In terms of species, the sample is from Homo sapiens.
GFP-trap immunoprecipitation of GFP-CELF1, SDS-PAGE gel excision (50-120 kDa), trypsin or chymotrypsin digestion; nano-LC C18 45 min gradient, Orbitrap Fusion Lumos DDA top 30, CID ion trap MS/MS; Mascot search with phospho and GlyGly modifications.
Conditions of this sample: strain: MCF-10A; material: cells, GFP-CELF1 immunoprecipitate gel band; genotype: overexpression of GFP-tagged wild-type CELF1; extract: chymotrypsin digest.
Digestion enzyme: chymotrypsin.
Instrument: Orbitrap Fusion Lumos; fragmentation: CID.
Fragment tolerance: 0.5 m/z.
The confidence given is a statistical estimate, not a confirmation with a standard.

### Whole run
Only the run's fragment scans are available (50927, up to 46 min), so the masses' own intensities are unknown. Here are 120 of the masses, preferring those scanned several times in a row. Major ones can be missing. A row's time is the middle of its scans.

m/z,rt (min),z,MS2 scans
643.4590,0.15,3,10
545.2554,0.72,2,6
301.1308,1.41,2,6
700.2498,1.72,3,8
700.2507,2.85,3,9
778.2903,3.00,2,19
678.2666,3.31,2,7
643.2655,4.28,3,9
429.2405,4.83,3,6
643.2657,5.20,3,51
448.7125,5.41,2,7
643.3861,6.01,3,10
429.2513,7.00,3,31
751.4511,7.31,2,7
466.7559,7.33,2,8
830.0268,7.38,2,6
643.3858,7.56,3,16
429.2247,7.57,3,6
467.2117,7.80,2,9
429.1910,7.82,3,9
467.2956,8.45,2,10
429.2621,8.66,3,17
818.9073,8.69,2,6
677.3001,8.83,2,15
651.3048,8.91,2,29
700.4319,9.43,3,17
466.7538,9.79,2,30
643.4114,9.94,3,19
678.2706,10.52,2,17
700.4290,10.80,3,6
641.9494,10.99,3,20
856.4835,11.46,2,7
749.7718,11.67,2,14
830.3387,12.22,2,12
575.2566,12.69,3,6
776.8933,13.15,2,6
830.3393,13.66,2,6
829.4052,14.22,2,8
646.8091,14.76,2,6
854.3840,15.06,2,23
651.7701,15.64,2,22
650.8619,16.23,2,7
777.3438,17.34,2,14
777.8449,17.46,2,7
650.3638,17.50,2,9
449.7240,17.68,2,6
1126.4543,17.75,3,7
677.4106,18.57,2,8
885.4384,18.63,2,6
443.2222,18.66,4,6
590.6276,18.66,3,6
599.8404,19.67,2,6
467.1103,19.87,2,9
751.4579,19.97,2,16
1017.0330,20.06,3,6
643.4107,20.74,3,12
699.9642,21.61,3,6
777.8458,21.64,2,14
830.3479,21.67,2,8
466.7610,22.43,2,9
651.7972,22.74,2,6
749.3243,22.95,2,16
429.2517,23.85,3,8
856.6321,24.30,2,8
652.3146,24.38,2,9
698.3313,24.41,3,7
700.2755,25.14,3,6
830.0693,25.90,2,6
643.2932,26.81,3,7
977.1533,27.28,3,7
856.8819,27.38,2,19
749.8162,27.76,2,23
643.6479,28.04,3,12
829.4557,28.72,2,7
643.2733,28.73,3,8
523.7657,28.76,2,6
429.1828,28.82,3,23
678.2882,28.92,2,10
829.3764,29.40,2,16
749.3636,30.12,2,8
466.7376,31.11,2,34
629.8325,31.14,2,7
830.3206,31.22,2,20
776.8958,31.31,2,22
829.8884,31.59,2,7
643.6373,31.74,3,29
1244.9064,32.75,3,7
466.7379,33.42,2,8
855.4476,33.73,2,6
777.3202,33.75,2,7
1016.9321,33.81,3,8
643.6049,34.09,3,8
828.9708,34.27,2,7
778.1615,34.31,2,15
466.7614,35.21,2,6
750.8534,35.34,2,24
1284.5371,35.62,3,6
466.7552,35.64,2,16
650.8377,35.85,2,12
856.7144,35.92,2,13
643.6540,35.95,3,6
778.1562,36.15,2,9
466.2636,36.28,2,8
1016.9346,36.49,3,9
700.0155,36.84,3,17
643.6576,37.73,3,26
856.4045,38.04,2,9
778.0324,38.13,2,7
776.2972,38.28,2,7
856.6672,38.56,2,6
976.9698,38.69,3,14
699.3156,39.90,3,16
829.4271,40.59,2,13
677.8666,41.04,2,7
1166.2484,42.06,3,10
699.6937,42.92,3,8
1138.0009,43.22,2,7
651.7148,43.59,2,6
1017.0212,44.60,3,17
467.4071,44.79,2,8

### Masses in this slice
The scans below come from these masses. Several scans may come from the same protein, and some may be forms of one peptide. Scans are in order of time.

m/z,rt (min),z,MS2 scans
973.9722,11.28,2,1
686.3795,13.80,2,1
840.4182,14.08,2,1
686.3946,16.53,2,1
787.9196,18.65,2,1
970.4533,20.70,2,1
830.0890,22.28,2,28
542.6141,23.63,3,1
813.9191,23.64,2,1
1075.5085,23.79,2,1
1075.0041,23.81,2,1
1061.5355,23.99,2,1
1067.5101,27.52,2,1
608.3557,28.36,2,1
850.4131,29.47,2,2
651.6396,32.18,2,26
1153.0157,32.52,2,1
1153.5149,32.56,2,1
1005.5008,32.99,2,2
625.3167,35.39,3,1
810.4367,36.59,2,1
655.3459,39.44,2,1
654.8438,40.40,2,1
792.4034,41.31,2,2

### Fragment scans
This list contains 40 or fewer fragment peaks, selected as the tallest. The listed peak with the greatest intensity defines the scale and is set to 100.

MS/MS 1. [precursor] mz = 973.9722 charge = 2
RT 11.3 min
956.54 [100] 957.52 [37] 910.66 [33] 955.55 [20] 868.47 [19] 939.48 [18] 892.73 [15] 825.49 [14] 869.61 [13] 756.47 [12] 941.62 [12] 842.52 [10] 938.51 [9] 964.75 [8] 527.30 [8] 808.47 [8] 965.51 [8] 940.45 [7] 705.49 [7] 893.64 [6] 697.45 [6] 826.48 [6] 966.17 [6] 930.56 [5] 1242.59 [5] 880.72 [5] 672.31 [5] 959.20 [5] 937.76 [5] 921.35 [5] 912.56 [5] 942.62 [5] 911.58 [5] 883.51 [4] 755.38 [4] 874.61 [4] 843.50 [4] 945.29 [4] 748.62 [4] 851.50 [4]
Rank 1: GSRNSPGSQVASNPRQAAY (confidence 60%)
Assignments: 964.75 = prec-H2O^2; 705.49 = y6; 1242.59 = b13

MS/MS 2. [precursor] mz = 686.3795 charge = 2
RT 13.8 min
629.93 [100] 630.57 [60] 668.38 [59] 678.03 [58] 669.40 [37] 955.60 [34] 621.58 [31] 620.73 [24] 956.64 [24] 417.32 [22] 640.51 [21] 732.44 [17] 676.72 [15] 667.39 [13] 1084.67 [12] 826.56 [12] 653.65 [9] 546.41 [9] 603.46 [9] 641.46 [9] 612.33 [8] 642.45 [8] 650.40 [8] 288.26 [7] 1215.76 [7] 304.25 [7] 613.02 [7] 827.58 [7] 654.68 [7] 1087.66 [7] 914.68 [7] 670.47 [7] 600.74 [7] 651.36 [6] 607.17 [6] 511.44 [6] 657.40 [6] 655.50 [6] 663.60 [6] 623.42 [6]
Rank 1: RKLLEGEEERL (confidence 99%)
Assignments: 955.60 = b8; 956.64 = b8+i; 417.32 = y3; 640.51 = b5; 732.44 = y6; 1084.67 = b9; 826.56 = b7; 546.41 = y4; 641.46 = b5+i; 288.26 = y2; 1215.76 = y10; 827.58 = b7+i; 1087.66 = y9; 511.44 = b4; 657.40 = y5-H2O; 623.42 = b5-NH3

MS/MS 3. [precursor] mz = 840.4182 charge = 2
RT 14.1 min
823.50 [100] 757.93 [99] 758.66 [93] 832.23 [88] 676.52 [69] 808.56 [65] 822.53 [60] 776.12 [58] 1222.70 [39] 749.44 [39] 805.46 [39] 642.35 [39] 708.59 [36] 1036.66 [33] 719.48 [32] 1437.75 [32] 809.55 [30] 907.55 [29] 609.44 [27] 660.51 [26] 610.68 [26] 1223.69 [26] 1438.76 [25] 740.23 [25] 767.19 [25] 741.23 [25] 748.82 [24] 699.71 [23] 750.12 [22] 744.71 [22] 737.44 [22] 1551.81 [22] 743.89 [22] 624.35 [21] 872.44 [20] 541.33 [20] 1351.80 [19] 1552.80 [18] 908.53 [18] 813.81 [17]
Rank 1: KNSQGEEVAQRSTVF (confidence 99%)
Assignments: 757.93 = b14^2; 808.56 = y7; 1222.70 = y11; 708.59 = b13^2; 1036.66 = y9; 719.48 = y13^2 or y6-H2O; 1437.75 = y13; 809.55 = y7+i; 907.55 = y8; 609.44 = y5; 1223.69 = y11+i; 1438.76 = y13+i; 737.44 = y6; 1551.81 = y14; 872.44 = b8; 1552.80 = y14+i; 908.53 = y8+i

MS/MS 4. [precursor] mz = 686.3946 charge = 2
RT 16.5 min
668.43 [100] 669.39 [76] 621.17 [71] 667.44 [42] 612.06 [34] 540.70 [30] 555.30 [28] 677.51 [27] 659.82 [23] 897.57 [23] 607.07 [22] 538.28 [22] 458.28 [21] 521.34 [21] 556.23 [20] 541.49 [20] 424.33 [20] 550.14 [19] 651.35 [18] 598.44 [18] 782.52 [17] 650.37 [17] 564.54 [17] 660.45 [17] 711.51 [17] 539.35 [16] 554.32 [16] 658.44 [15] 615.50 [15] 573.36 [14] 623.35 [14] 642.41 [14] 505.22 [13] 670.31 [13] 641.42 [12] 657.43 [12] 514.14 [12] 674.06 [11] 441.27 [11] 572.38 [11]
Rank 1: AAAKKQLADETLL (confidence 99%)
Assignments: 621.17 = b12^2; 677.51 = prec-H2O^2; 897.57 = b9; 598.44 = b6; 782.52 = b8; 711.51 = b7; 615.50 = y11^2; 572.38 = y5-H2O

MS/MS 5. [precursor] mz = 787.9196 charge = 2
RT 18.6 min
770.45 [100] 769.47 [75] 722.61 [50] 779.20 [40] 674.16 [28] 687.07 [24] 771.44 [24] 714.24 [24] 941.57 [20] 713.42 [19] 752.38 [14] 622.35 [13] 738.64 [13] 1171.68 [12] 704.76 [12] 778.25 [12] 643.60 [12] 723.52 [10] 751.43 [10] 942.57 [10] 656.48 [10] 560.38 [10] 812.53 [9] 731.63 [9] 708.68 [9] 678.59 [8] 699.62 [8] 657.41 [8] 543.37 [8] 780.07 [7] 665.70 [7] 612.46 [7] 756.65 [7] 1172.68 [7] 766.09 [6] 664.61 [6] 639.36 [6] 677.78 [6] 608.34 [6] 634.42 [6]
Rank 1: IDKVRSLETENSAL (confidence 99%)
Assignments: 722.61 = b13^2 or y13-H2O^2; 779.20 = prec-H2O^2; 674.16 = y12^2; 687.07 = b12^2; 941.57 = b8; 1171.68 = b10; 643.60 = b11^2; 942.57 = b8+i; 560.38 = y10^2; 812.53 = b7; 731.63 = y13^2; 699.62 = b6; 612.46 = b5; 1172.68 = b10+i; 634.42 = y6

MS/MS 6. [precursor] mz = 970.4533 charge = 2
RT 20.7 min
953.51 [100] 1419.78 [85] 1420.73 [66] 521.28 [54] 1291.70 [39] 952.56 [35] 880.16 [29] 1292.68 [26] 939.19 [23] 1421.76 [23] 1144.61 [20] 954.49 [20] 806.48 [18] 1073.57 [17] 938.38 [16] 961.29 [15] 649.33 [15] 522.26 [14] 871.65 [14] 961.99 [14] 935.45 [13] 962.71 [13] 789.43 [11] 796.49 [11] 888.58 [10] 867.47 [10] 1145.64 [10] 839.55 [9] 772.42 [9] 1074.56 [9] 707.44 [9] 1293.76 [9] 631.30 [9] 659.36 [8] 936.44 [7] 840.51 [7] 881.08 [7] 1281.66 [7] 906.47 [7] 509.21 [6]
Rank 1: NRM[+15.9949]LQTQNAAFQPNQY (confidence 99%)
Assignments: 1419.78 = b12; 1420.73 = b12+i; 521.28 = y4; 1291.70 = b11; 880.16 = b15^2; 1292.68 = b11+i; 1144.61 = b10; 1073.57 = b9; 938.38 = y8; 649.33 = y5; 522.26 = y4+i; 796.49 = y6; 888.58 = b7; 867.47 = y7; 1145.64 = b10+i; 1074.56 = b9+i; 631.30 = y5-H2O or a5; 659.36 = b5; 1281.66 = y11

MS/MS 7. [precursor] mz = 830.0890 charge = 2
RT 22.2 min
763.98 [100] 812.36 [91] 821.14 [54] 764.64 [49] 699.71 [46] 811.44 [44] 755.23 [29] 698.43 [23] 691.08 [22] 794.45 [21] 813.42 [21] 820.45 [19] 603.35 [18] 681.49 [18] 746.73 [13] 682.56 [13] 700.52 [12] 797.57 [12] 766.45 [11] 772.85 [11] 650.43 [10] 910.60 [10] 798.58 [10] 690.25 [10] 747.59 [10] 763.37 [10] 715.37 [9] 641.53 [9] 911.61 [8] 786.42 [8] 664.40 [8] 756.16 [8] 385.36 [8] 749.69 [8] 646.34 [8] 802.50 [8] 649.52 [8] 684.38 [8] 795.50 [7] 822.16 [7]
Rank 1: none found

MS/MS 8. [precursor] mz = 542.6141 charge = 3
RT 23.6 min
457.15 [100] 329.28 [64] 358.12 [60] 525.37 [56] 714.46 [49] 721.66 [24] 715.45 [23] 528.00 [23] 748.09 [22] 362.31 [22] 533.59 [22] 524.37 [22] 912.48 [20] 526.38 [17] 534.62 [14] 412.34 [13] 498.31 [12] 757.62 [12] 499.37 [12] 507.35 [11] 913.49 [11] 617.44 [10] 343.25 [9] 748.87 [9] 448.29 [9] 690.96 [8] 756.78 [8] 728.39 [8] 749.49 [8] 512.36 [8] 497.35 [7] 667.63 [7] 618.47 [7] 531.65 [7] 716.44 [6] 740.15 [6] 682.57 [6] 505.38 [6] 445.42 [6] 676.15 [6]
Rank 1: IADRLNNDPGWKNL (confidence 95%)
Assignments: 457.15 = b8^2; 358.12 = y6^2; 714.46 = y6; 721.66 = y12^2; 715.45 = y6+i; 748.09 = b13^2 or y13-H2O^2; 912.48 = b8; 913.49 = b8+i; 617.44 = y5; 690.96 = b12^2; 756.78 = y13^2

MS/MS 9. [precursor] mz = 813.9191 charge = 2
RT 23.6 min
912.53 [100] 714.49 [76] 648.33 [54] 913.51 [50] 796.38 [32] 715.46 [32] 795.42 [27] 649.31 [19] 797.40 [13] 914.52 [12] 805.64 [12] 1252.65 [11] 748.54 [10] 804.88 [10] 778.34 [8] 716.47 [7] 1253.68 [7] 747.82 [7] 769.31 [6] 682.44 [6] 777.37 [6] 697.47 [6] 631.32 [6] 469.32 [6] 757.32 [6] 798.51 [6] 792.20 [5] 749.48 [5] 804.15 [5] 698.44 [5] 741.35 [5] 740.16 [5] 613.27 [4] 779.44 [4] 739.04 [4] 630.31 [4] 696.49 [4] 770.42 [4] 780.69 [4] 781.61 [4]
Rank 1: IADRLNNDPGWKNL picked at isotope +1 (confidence 90%)
Assignments: 912.53 = b8; 714.49 = y6; 913.51 = b8+i; 715.46 = y6+i; 1252.65 = b11; 1253.68 = b11+i; 697.47 = y6-NH3; 696.49 = y6-H2O

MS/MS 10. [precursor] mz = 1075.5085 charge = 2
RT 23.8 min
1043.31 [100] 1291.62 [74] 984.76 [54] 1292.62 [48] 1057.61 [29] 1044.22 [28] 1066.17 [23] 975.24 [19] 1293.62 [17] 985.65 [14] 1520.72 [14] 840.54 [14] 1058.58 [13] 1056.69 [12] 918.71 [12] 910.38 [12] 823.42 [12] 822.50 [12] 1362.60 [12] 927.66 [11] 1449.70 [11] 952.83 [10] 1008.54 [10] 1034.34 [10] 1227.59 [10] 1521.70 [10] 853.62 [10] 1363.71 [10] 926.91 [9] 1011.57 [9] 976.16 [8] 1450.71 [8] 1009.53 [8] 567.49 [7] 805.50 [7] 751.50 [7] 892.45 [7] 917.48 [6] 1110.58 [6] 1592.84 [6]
Rank 1: TVILSDASAPGEGEHKIM[+15.9949]DY picked at isotope +1 (confidence 99%)
Assignments: 1291.62 = y11; 984.76 = b19^2; 1292.62 = y11+i; 1066.17 = prec-H2O^2; 975.24 = y18^2; 1520.72 = y14; 840.54 = b9-H2O; 822.50 = y6; 1362.60 = y12; 1449.70 = y13; 1008.54 = y8; 1521.70 = y14+i; 1363.71 = y12+i; 1450.71 = y13+i; 1009.53 = y8+i; 805.50 = y6-NH3; 1592.84 = b16

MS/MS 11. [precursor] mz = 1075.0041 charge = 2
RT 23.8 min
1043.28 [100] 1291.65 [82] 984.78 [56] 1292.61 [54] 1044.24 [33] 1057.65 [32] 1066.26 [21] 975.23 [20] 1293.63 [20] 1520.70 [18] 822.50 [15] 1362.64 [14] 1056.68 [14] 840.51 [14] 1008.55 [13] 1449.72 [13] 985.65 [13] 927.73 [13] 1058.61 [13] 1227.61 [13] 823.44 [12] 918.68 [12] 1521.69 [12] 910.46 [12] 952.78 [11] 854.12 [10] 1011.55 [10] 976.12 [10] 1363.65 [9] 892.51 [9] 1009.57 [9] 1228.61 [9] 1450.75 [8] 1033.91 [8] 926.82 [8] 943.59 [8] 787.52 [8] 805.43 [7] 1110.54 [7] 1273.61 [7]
Rank 1: TVILSDASAPGEGEHKIM[+15.9949]DY (confidence 98%)
Assignments: 1291.65 = y11; 984.78 = b19^2; 1292.61 = y11+i; 1066.26 = prec-H2O^2; 975.23 = y18^2; 1520.70 = y14; 822.50 = y6; 1362.64 = y12; 840.51 = b9-H2O; 1008.55 = y8; 1449.72 = y13; 918.68 = y17^2; 1521.69 = y14+i; 1363.65 = y12+i; 1009.57 = y8+i; 1450.75 = y13+i; 787.52 = b8; 805.43 = y6-NH3; 1273.61 = y11-H2O

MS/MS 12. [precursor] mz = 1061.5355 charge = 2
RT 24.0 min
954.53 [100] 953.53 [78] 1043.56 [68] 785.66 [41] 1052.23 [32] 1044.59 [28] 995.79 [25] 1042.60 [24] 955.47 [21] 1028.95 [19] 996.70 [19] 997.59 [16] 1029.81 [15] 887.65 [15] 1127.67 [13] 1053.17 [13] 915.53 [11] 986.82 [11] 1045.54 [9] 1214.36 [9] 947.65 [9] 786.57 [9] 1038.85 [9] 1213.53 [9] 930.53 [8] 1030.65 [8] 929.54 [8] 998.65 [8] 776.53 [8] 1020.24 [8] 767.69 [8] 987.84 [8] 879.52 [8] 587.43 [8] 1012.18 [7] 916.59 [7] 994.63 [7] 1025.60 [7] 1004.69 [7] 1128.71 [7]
Rank 1: KVGHSIRHPDVEVDGFSEL picked at isotope +1 (confidence 99%)
Assignments: 785.66 = b14^2; 1052.23 = prec-H2O^2; 887.65 = a8 or b16^2; 1127.67 = b10; 915.53 = b8; 947.65 = y17^2; 916.59 = b8+i; 1128.71 = b10+i

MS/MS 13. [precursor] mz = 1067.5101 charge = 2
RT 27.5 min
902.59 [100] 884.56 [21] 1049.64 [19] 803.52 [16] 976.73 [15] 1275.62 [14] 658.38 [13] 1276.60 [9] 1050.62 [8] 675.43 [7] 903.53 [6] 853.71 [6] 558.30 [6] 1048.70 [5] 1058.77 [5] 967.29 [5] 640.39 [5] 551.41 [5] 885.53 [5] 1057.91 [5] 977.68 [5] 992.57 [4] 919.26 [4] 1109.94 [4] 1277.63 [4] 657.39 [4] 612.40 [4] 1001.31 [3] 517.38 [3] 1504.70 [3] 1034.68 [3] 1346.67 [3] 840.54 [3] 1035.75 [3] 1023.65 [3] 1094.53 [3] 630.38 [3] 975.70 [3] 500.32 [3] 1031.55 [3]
Rank 1: TVILSDASAPGEGEHKIMDY picked at isotope +1 (confidence 90%)
Assignments: 976.73 = b19^2; 1275.62 = y11; 1276.60 = y11+i; 992.57 = y8; 1504.70 = y14; 1346.67 = y12; 840.54 = b9-H2O

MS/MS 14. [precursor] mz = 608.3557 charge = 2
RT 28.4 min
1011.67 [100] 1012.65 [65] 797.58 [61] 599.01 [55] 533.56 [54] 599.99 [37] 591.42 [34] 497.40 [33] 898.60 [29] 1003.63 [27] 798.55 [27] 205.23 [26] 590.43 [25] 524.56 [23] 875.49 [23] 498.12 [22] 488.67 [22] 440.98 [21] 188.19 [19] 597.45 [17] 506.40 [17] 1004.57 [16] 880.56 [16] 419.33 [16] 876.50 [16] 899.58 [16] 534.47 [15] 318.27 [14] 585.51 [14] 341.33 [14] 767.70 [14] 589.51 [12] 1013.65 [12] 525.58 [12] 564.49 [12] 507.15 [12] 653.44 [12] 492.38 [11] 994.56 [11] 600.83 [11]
Rank 1: VLKAGQTVTIW (confidence 99%)
Assignments: 1011.67 = b10; 1012.65 = b10+i; 797.58 = b8; 599.01 = prec-H2O^2; 898.60 = b9; 1003.63 = y9; 798.55 = b8+i; 205.23 = y1; 875.49 = y8; 188.19 = y1-NH3; 597.45 = b6; 506.40 = b10^2; 1004.57 = y9+i; 880.56 = b9-H2O; 419.33 = y3; 876.50 = y8+i; 899.58 = b9+i; 318.27 = y2; 341.33 = b3; 994.56 = b10-NH3

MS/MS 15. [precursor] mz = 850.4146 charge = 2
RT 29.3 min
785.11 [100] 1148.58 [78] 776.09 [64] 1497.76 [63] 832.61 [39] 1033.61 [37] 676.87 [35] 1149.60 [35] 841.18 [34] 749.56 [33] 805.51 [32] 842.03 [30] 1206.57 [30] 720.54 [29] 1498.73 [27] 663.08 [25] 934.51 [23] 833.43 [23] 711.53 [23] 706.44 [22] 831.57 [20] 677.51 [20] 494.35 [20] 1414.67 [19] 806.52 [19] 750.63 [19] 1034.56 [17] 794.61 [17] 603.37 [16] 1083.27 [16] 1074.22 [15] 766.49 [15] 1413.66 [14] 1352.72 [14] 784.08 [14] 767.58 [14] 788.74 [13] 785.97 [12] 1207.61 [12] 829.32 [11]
Rank 1: SIRHPDVEVDGFSEL (confidence 99%)
Assignments: 785.11 = b14^2; 1148.58 = b10; 1033.61 = b9; 676.87 = b12^2; 1149.60 = b10+i; 841.18 = prec-H2O^2; 805.51 = b7; 1206.57 = y11; 720.54 = b13^2; 934.51 = b8; 706.44 = b6; 494.35 = b4; 806.52 = b7+i; 1034.56 = b9+i; 603.37 = b11^2; 766.49 = y7; 1352.72 = b12; 1207.61 = y11+i

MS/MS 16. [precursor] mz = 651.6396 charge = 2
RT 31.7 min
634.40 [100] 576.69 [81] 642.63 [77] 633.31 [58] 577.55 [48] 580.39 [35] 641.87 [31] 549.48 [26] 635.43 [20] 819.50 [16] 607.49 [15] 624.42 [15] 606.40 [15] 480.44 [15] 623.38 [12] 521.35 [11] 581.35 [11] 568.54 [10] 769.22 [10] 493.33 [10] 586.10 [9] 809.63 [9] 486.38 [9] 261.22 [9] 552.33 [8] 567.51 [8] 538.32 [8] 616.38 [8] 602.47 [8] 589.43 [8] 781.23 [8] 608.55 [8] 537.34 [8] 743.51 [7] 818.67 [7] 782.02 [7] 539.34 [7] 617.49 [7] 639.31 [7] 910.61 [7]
Rank 1: unknown

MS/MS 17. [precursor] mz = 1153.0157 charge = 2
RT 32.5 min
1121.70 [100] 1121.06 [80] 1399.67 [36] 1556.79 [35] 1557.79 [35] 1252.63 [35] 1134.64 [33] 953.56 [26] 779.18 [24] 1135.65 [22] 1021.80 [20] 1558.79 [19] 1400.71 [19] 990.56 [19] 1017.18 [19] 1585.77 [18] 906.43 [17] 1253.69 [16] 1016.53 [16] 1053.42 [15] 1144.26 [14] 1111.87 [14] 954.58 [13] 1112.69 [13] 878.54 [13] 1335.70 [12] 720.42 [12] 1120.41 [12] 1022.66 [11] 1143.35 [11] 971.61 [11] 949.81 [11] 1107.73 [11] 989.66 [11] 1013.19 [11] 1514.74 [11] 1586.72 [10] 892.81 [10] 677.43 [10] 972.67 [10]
Rank 1: ASDFEGIADM[+15.9949]PSDFEKGTKPF (confidence 90%)
Assignments: 1399.67 = y12; 1252.63 = y11; 953.56 = y8; 1400.71 = y12+i; 1585.77 = y14; 906.43 = b9; 1253.69 = y11+i; 1016.53 = y18^2; 1053.42 = b10; 1144.26 = prec-H2O^2; 954.58 = y8+i; 878.54 = y16^2 or a9; 720.42 = b7; 1514.74 = y13; 1586.72 = y14+i; 677.43 = y6

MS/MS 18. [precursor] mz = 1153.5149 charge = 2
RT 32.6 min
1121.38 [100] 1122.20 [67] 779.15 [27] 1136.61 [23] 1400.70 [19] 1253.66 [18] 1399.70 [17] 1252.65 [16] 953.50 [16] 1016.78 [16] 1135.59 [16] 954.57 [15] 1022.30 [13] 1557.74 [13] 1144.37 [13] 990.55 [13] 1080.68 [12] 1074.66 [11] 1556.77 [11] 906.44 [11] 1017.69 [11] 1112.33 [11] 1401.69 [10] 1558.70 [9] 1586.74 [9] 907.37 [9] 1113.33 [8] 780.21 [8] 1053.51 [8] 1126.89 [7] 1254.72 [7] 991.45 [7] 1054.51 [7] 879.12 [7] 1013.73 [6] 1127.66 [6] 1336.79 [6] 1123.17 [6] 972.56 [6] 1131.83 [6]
Rank 1: ASDFEGIADM[+15.9949]PSDFEKGTKPF picked at isotope +1 (confidence 90%)
Assignments: 1399.70 = y12; 1252.65 = y11; 953.50 = y8; 1016.78 = y18^2; 1144.37 = prec-H2O^2; 906.44 = b9; 1053.51 = b10

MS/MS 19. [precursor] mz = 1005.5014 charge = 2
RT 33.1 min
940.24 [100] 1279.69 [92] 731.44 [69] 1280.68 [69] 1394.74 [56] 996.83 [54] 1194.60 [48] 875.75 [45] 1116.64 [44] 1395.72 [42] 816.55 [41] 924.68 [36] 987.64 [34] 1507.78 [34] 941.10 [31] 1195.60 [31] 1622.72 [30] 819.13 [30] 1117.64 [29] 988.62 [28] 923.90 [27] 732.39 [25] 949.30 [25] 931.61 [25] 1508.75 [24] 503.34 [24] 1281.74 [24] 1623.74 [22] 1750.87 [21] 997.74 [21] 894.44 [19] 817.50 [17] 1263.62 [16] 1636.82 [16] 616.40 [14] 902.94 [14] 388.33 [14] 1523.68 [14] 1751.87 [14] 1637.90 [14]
Rank 1: YPLEIDYGQDEEAVKKL (confidence 99%)
Assignments: 940.24 = b16^2; 1279.69 = y11; 731.44 = b6; 1280.68 = y11+i; 1394.74 = y12; 996.83 = prec-H2O^2; 1194.60 = b10; 875.75 = y15^2; 1116.64 = y10; 1395.72 = y12+i; 816.55 = y7; 1507.78 = y13; 1195.60 = b10+i; 1622.72 = b14; 819.13 = y14^2; 1117.64 = y10+i; 923.90 = y16^2; 732.39 = b6+i; 931.61 = y8; 1508.75 = y13+i; 503.34 = b4; 1623.74 = b14+i; 1750.87 = b15; 894.44 = b7; 817.50 = y7+i; 1636.82 = y14; 616.40 = b5; 388.33 = y3; 1523.68 = b13; 1751.87 = b15+i; 1637.90 = y14+i

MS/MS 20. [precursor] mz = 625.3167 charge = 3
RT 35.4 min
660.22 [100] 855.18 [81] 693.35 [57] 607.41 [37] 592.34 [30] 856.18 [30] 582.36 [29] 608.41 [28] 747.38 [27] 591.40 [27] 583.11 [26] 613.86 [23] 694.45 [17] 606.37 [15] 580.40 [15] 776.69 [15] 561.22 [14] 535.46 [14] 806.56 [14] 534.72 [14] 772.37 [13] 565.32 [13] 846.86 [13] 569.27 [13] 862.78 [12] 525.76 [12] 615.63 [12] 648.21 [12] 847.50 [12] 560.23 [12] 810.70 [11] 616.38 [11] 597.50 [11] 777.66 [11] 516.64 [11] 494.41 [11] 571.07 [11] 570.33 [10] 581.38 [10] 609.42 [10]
Rank 1: GLATHEPNFTIIREEF (confidence 90%)
Assignments: 855.18 = b15^2; 693.35 = y5; 591.40 = b11^2 or b6-H2O; 694.45 = y5+i; 580.40 = y4; 806.56 = y6; 648.21 = b12^2

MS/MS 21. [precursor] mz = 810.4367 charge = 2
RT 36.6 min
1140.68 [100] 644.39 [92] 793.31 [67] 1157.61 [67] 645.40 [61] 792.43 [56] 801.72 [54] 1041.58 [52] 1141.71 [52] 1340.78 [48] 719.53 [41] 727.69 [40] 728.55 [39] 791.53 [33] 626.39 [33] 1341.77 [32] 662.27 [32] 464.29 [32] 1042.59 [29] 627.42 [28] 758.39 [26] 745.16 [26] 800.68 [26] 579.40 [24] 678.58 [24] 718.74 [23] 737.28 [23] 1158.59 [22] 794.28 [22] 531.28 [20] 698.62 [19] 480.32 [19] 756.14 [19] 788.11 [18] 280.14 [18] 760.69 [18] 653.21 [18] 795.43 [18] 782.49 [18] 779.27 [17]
Rank 1: LRDLTQNTVVSINF (confidence 90%)
Assignments: 1140.68 = b10; 801.72 = prec-H2O^2; 1041.58 = b9; 1141.71 = b10+i; 1340.78 = b12; 1341.77 = b12+i; 1042.59 = b9+i; 745.16 = y13-H2O^2; 579.40 = y5; 678.58 = y6; 480.32 = y4 or b4-H2O; 280.14 = y2

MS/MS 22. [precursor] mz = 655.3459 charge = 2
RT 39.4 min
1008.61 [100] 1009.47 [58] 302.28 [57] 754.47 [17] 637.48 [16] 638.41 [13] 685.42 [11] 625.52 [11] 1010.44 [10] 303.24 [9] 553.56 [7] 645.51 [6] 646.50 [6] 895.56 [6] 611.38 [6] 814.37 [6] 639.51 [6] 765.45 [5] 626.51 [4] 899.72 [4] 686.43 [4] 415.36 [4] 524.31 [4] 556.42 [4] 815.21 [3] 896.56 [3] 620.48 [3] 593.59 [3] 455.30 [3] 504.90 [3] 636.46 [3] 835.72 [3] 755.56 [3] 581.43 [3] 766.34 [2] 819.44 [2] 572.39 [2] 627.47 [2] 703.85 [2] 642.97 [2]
Rank 1: DRGVGAEPLLPW (confidence 90%)
Assignments: 1008.61 = b10; 1009.47 = b10+i; 302.28 = y2; 754.47 = y6; 685.42 = b7; 625.52 = y5; 895.56 = b9; 765.45 = b8-NH3; 626.51 = y5+i; 686.43 = b7+i; 415.36 = y3; 556.42 = b6; 896.56 = b9+i; 755.56 = y6+i; 766.34 = b8-NH3+i

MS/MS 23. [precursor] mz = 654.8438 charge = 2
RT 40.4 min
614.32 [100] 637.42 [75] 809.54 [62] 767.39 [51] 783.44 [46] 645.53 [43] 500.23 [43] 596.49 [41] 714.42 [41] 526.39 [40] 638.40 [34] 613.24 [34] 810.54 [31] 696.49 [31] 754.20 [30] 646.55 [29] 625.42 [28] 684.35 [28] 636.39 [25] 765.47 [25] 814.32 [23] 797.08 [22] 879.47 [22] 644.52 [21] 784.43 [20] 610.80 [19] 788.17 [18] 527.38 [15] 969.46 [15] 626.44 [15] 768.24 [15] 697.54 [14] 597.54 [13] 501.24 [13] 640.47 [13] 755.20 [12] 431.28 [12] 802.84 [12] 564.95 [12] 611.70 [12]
Rank 1: ILLGEVALGNM[+15.9949]Y (confidence 90%)
Assignments: 809.54 = b8; 783.44 = y7; 500.23 = y4; 526.39 = b5; 613.24 = y5; 810.54 = b8+i; 696.49 = b7; 625.42 = b6; 684.35 = y6; 784.43 = y7+i; 527.38 = b5+i; 969.46 = y9; 626.44 = b6+i; 697.54 = b7+i; 501.24 = y4+i

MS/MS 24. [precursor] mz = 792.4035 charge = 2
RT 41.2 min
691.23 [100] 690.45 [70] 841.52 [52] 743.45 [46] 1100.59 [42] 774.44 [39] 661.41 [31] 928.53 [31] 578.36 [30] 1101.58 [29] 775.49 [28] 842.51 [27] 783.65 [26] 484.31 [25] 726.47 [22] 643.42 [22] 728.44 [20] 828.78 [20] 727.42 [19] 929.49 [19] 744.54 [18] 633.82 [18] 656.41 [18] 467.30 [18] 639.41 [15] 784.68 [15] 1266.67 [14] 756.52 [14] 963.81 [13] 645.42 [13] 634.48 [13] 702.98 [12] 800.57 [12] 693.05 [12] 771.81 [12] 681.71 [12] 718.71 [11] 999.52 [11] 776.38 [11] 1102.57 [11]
Rank 1: AANAGVTASPPTDLIW (confidence 90%)
Assignments: 841.52 = y7; 743.45 = b9; 1100.59 = y10; 928.53 = y8; 1101.58 = y10+i; 842.51 = y7+i; 783.65 = prec-H2O^2; 484.31 = b6; 726.47 = y6-H2O or b9-NH3; 929.49 = y8+i; 656.41 = b8; 467.30 = b6-NH3; 639.41 = b8-NH3; 1266.67 = b14; 999.52 = y9

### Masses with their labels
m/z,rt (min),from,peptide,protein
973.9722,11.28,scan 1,GSRNSPGSQVASNPRQAAY (uncertain),"XRN2, if the peptide is right"
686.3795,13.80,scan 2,RKLLEGEEERL,LMNB1 (or a close relative)
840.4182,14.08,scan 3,KNSQGEEVAQRSTVF,LMNB1
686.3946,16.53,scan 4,AAAKKQLADETLL,LMNB1
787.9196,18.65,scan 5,IDKVRSLETENSAL,LMNB1
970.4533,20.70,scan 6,NRM[+15.9949]LQTQNAAFQPNQY,XRN2
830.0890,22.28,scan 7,unlabelled,-
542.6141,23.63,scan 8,IADRLNNDPGWKNL,XRN2
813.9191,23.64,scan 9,IADRLNNDPGWKNL picked at isotope +1,XRN2
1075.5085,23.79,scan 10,TVILSDASAPGEGEHKIM[+15.9949]DY picked at isotope +1,XRN2
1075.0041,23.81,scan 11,TVILSDASAPGEGEHKIM[+15.9949]DY,XRN2
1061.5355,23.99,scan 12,KVGHSIRHPDVEVDGFSEL picked at isotope +1,PARP1
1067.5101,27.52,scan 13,TVILSDASAPGEGEHKIMDY picked at isotope +1,XRN2
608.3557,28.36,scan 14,VLKAGQTVTIW,LMNB1
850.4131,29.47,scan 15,SIRHPDVEVDGFSEL,PARP1
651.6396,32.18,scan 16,unlabelled,-
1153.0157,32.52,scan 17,ASDFEGIADM[+15.9949]PSDFEKGTKPF,XRN2
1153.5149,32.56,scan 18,ASDFEGIADM[+15.9949]PSDFEKGTKPF picked at isotope +1,XRN2
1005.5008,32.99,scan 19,YPLEIDYGQDEEAVKKL,PARP1
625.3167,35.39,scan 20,GLATHEPNFTIIREEF,XRN2
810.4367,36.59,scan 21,LRDLTQNTVVSINF,XRN2
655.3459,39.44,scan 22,DRGVGAEPLLPW,XRN2
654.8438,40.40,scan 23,ILLGEVALGNM[+15.9949]Y,PARP1
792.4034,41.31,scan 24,AANAGVTASPPTDLIW,LMNB1

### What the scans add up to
- Scans 2, 3, 4, 5, 14 and 24: 6 peptides of Lamin-B1 (LMNB1, P20700). These scans cover residues 47-60, 178-190, 378-388, 489-515 and 532-546 of its 586 residues. 1 of the peptides could also come from a close relative.
- Scans 6, 8, 9, 10, 11, 13, 17, 18, 20, 21 and 22: 7 peptides of 5'-3' exoribonuclease 2 (XRN2, Q9H0D6). These scans cover residues 178-211, 240-255, 572-592, 742-755 and 882-909 of its 950 residues. Scan 1 may belong here too.
- Scans 12, 15, 19 and 23: 4 peptides of Poly [ADP-ribose] polymerase 1 (PARP1, P09874). These scans cover residues 59-77, 639-655 and 919-930 of its 1014 residues.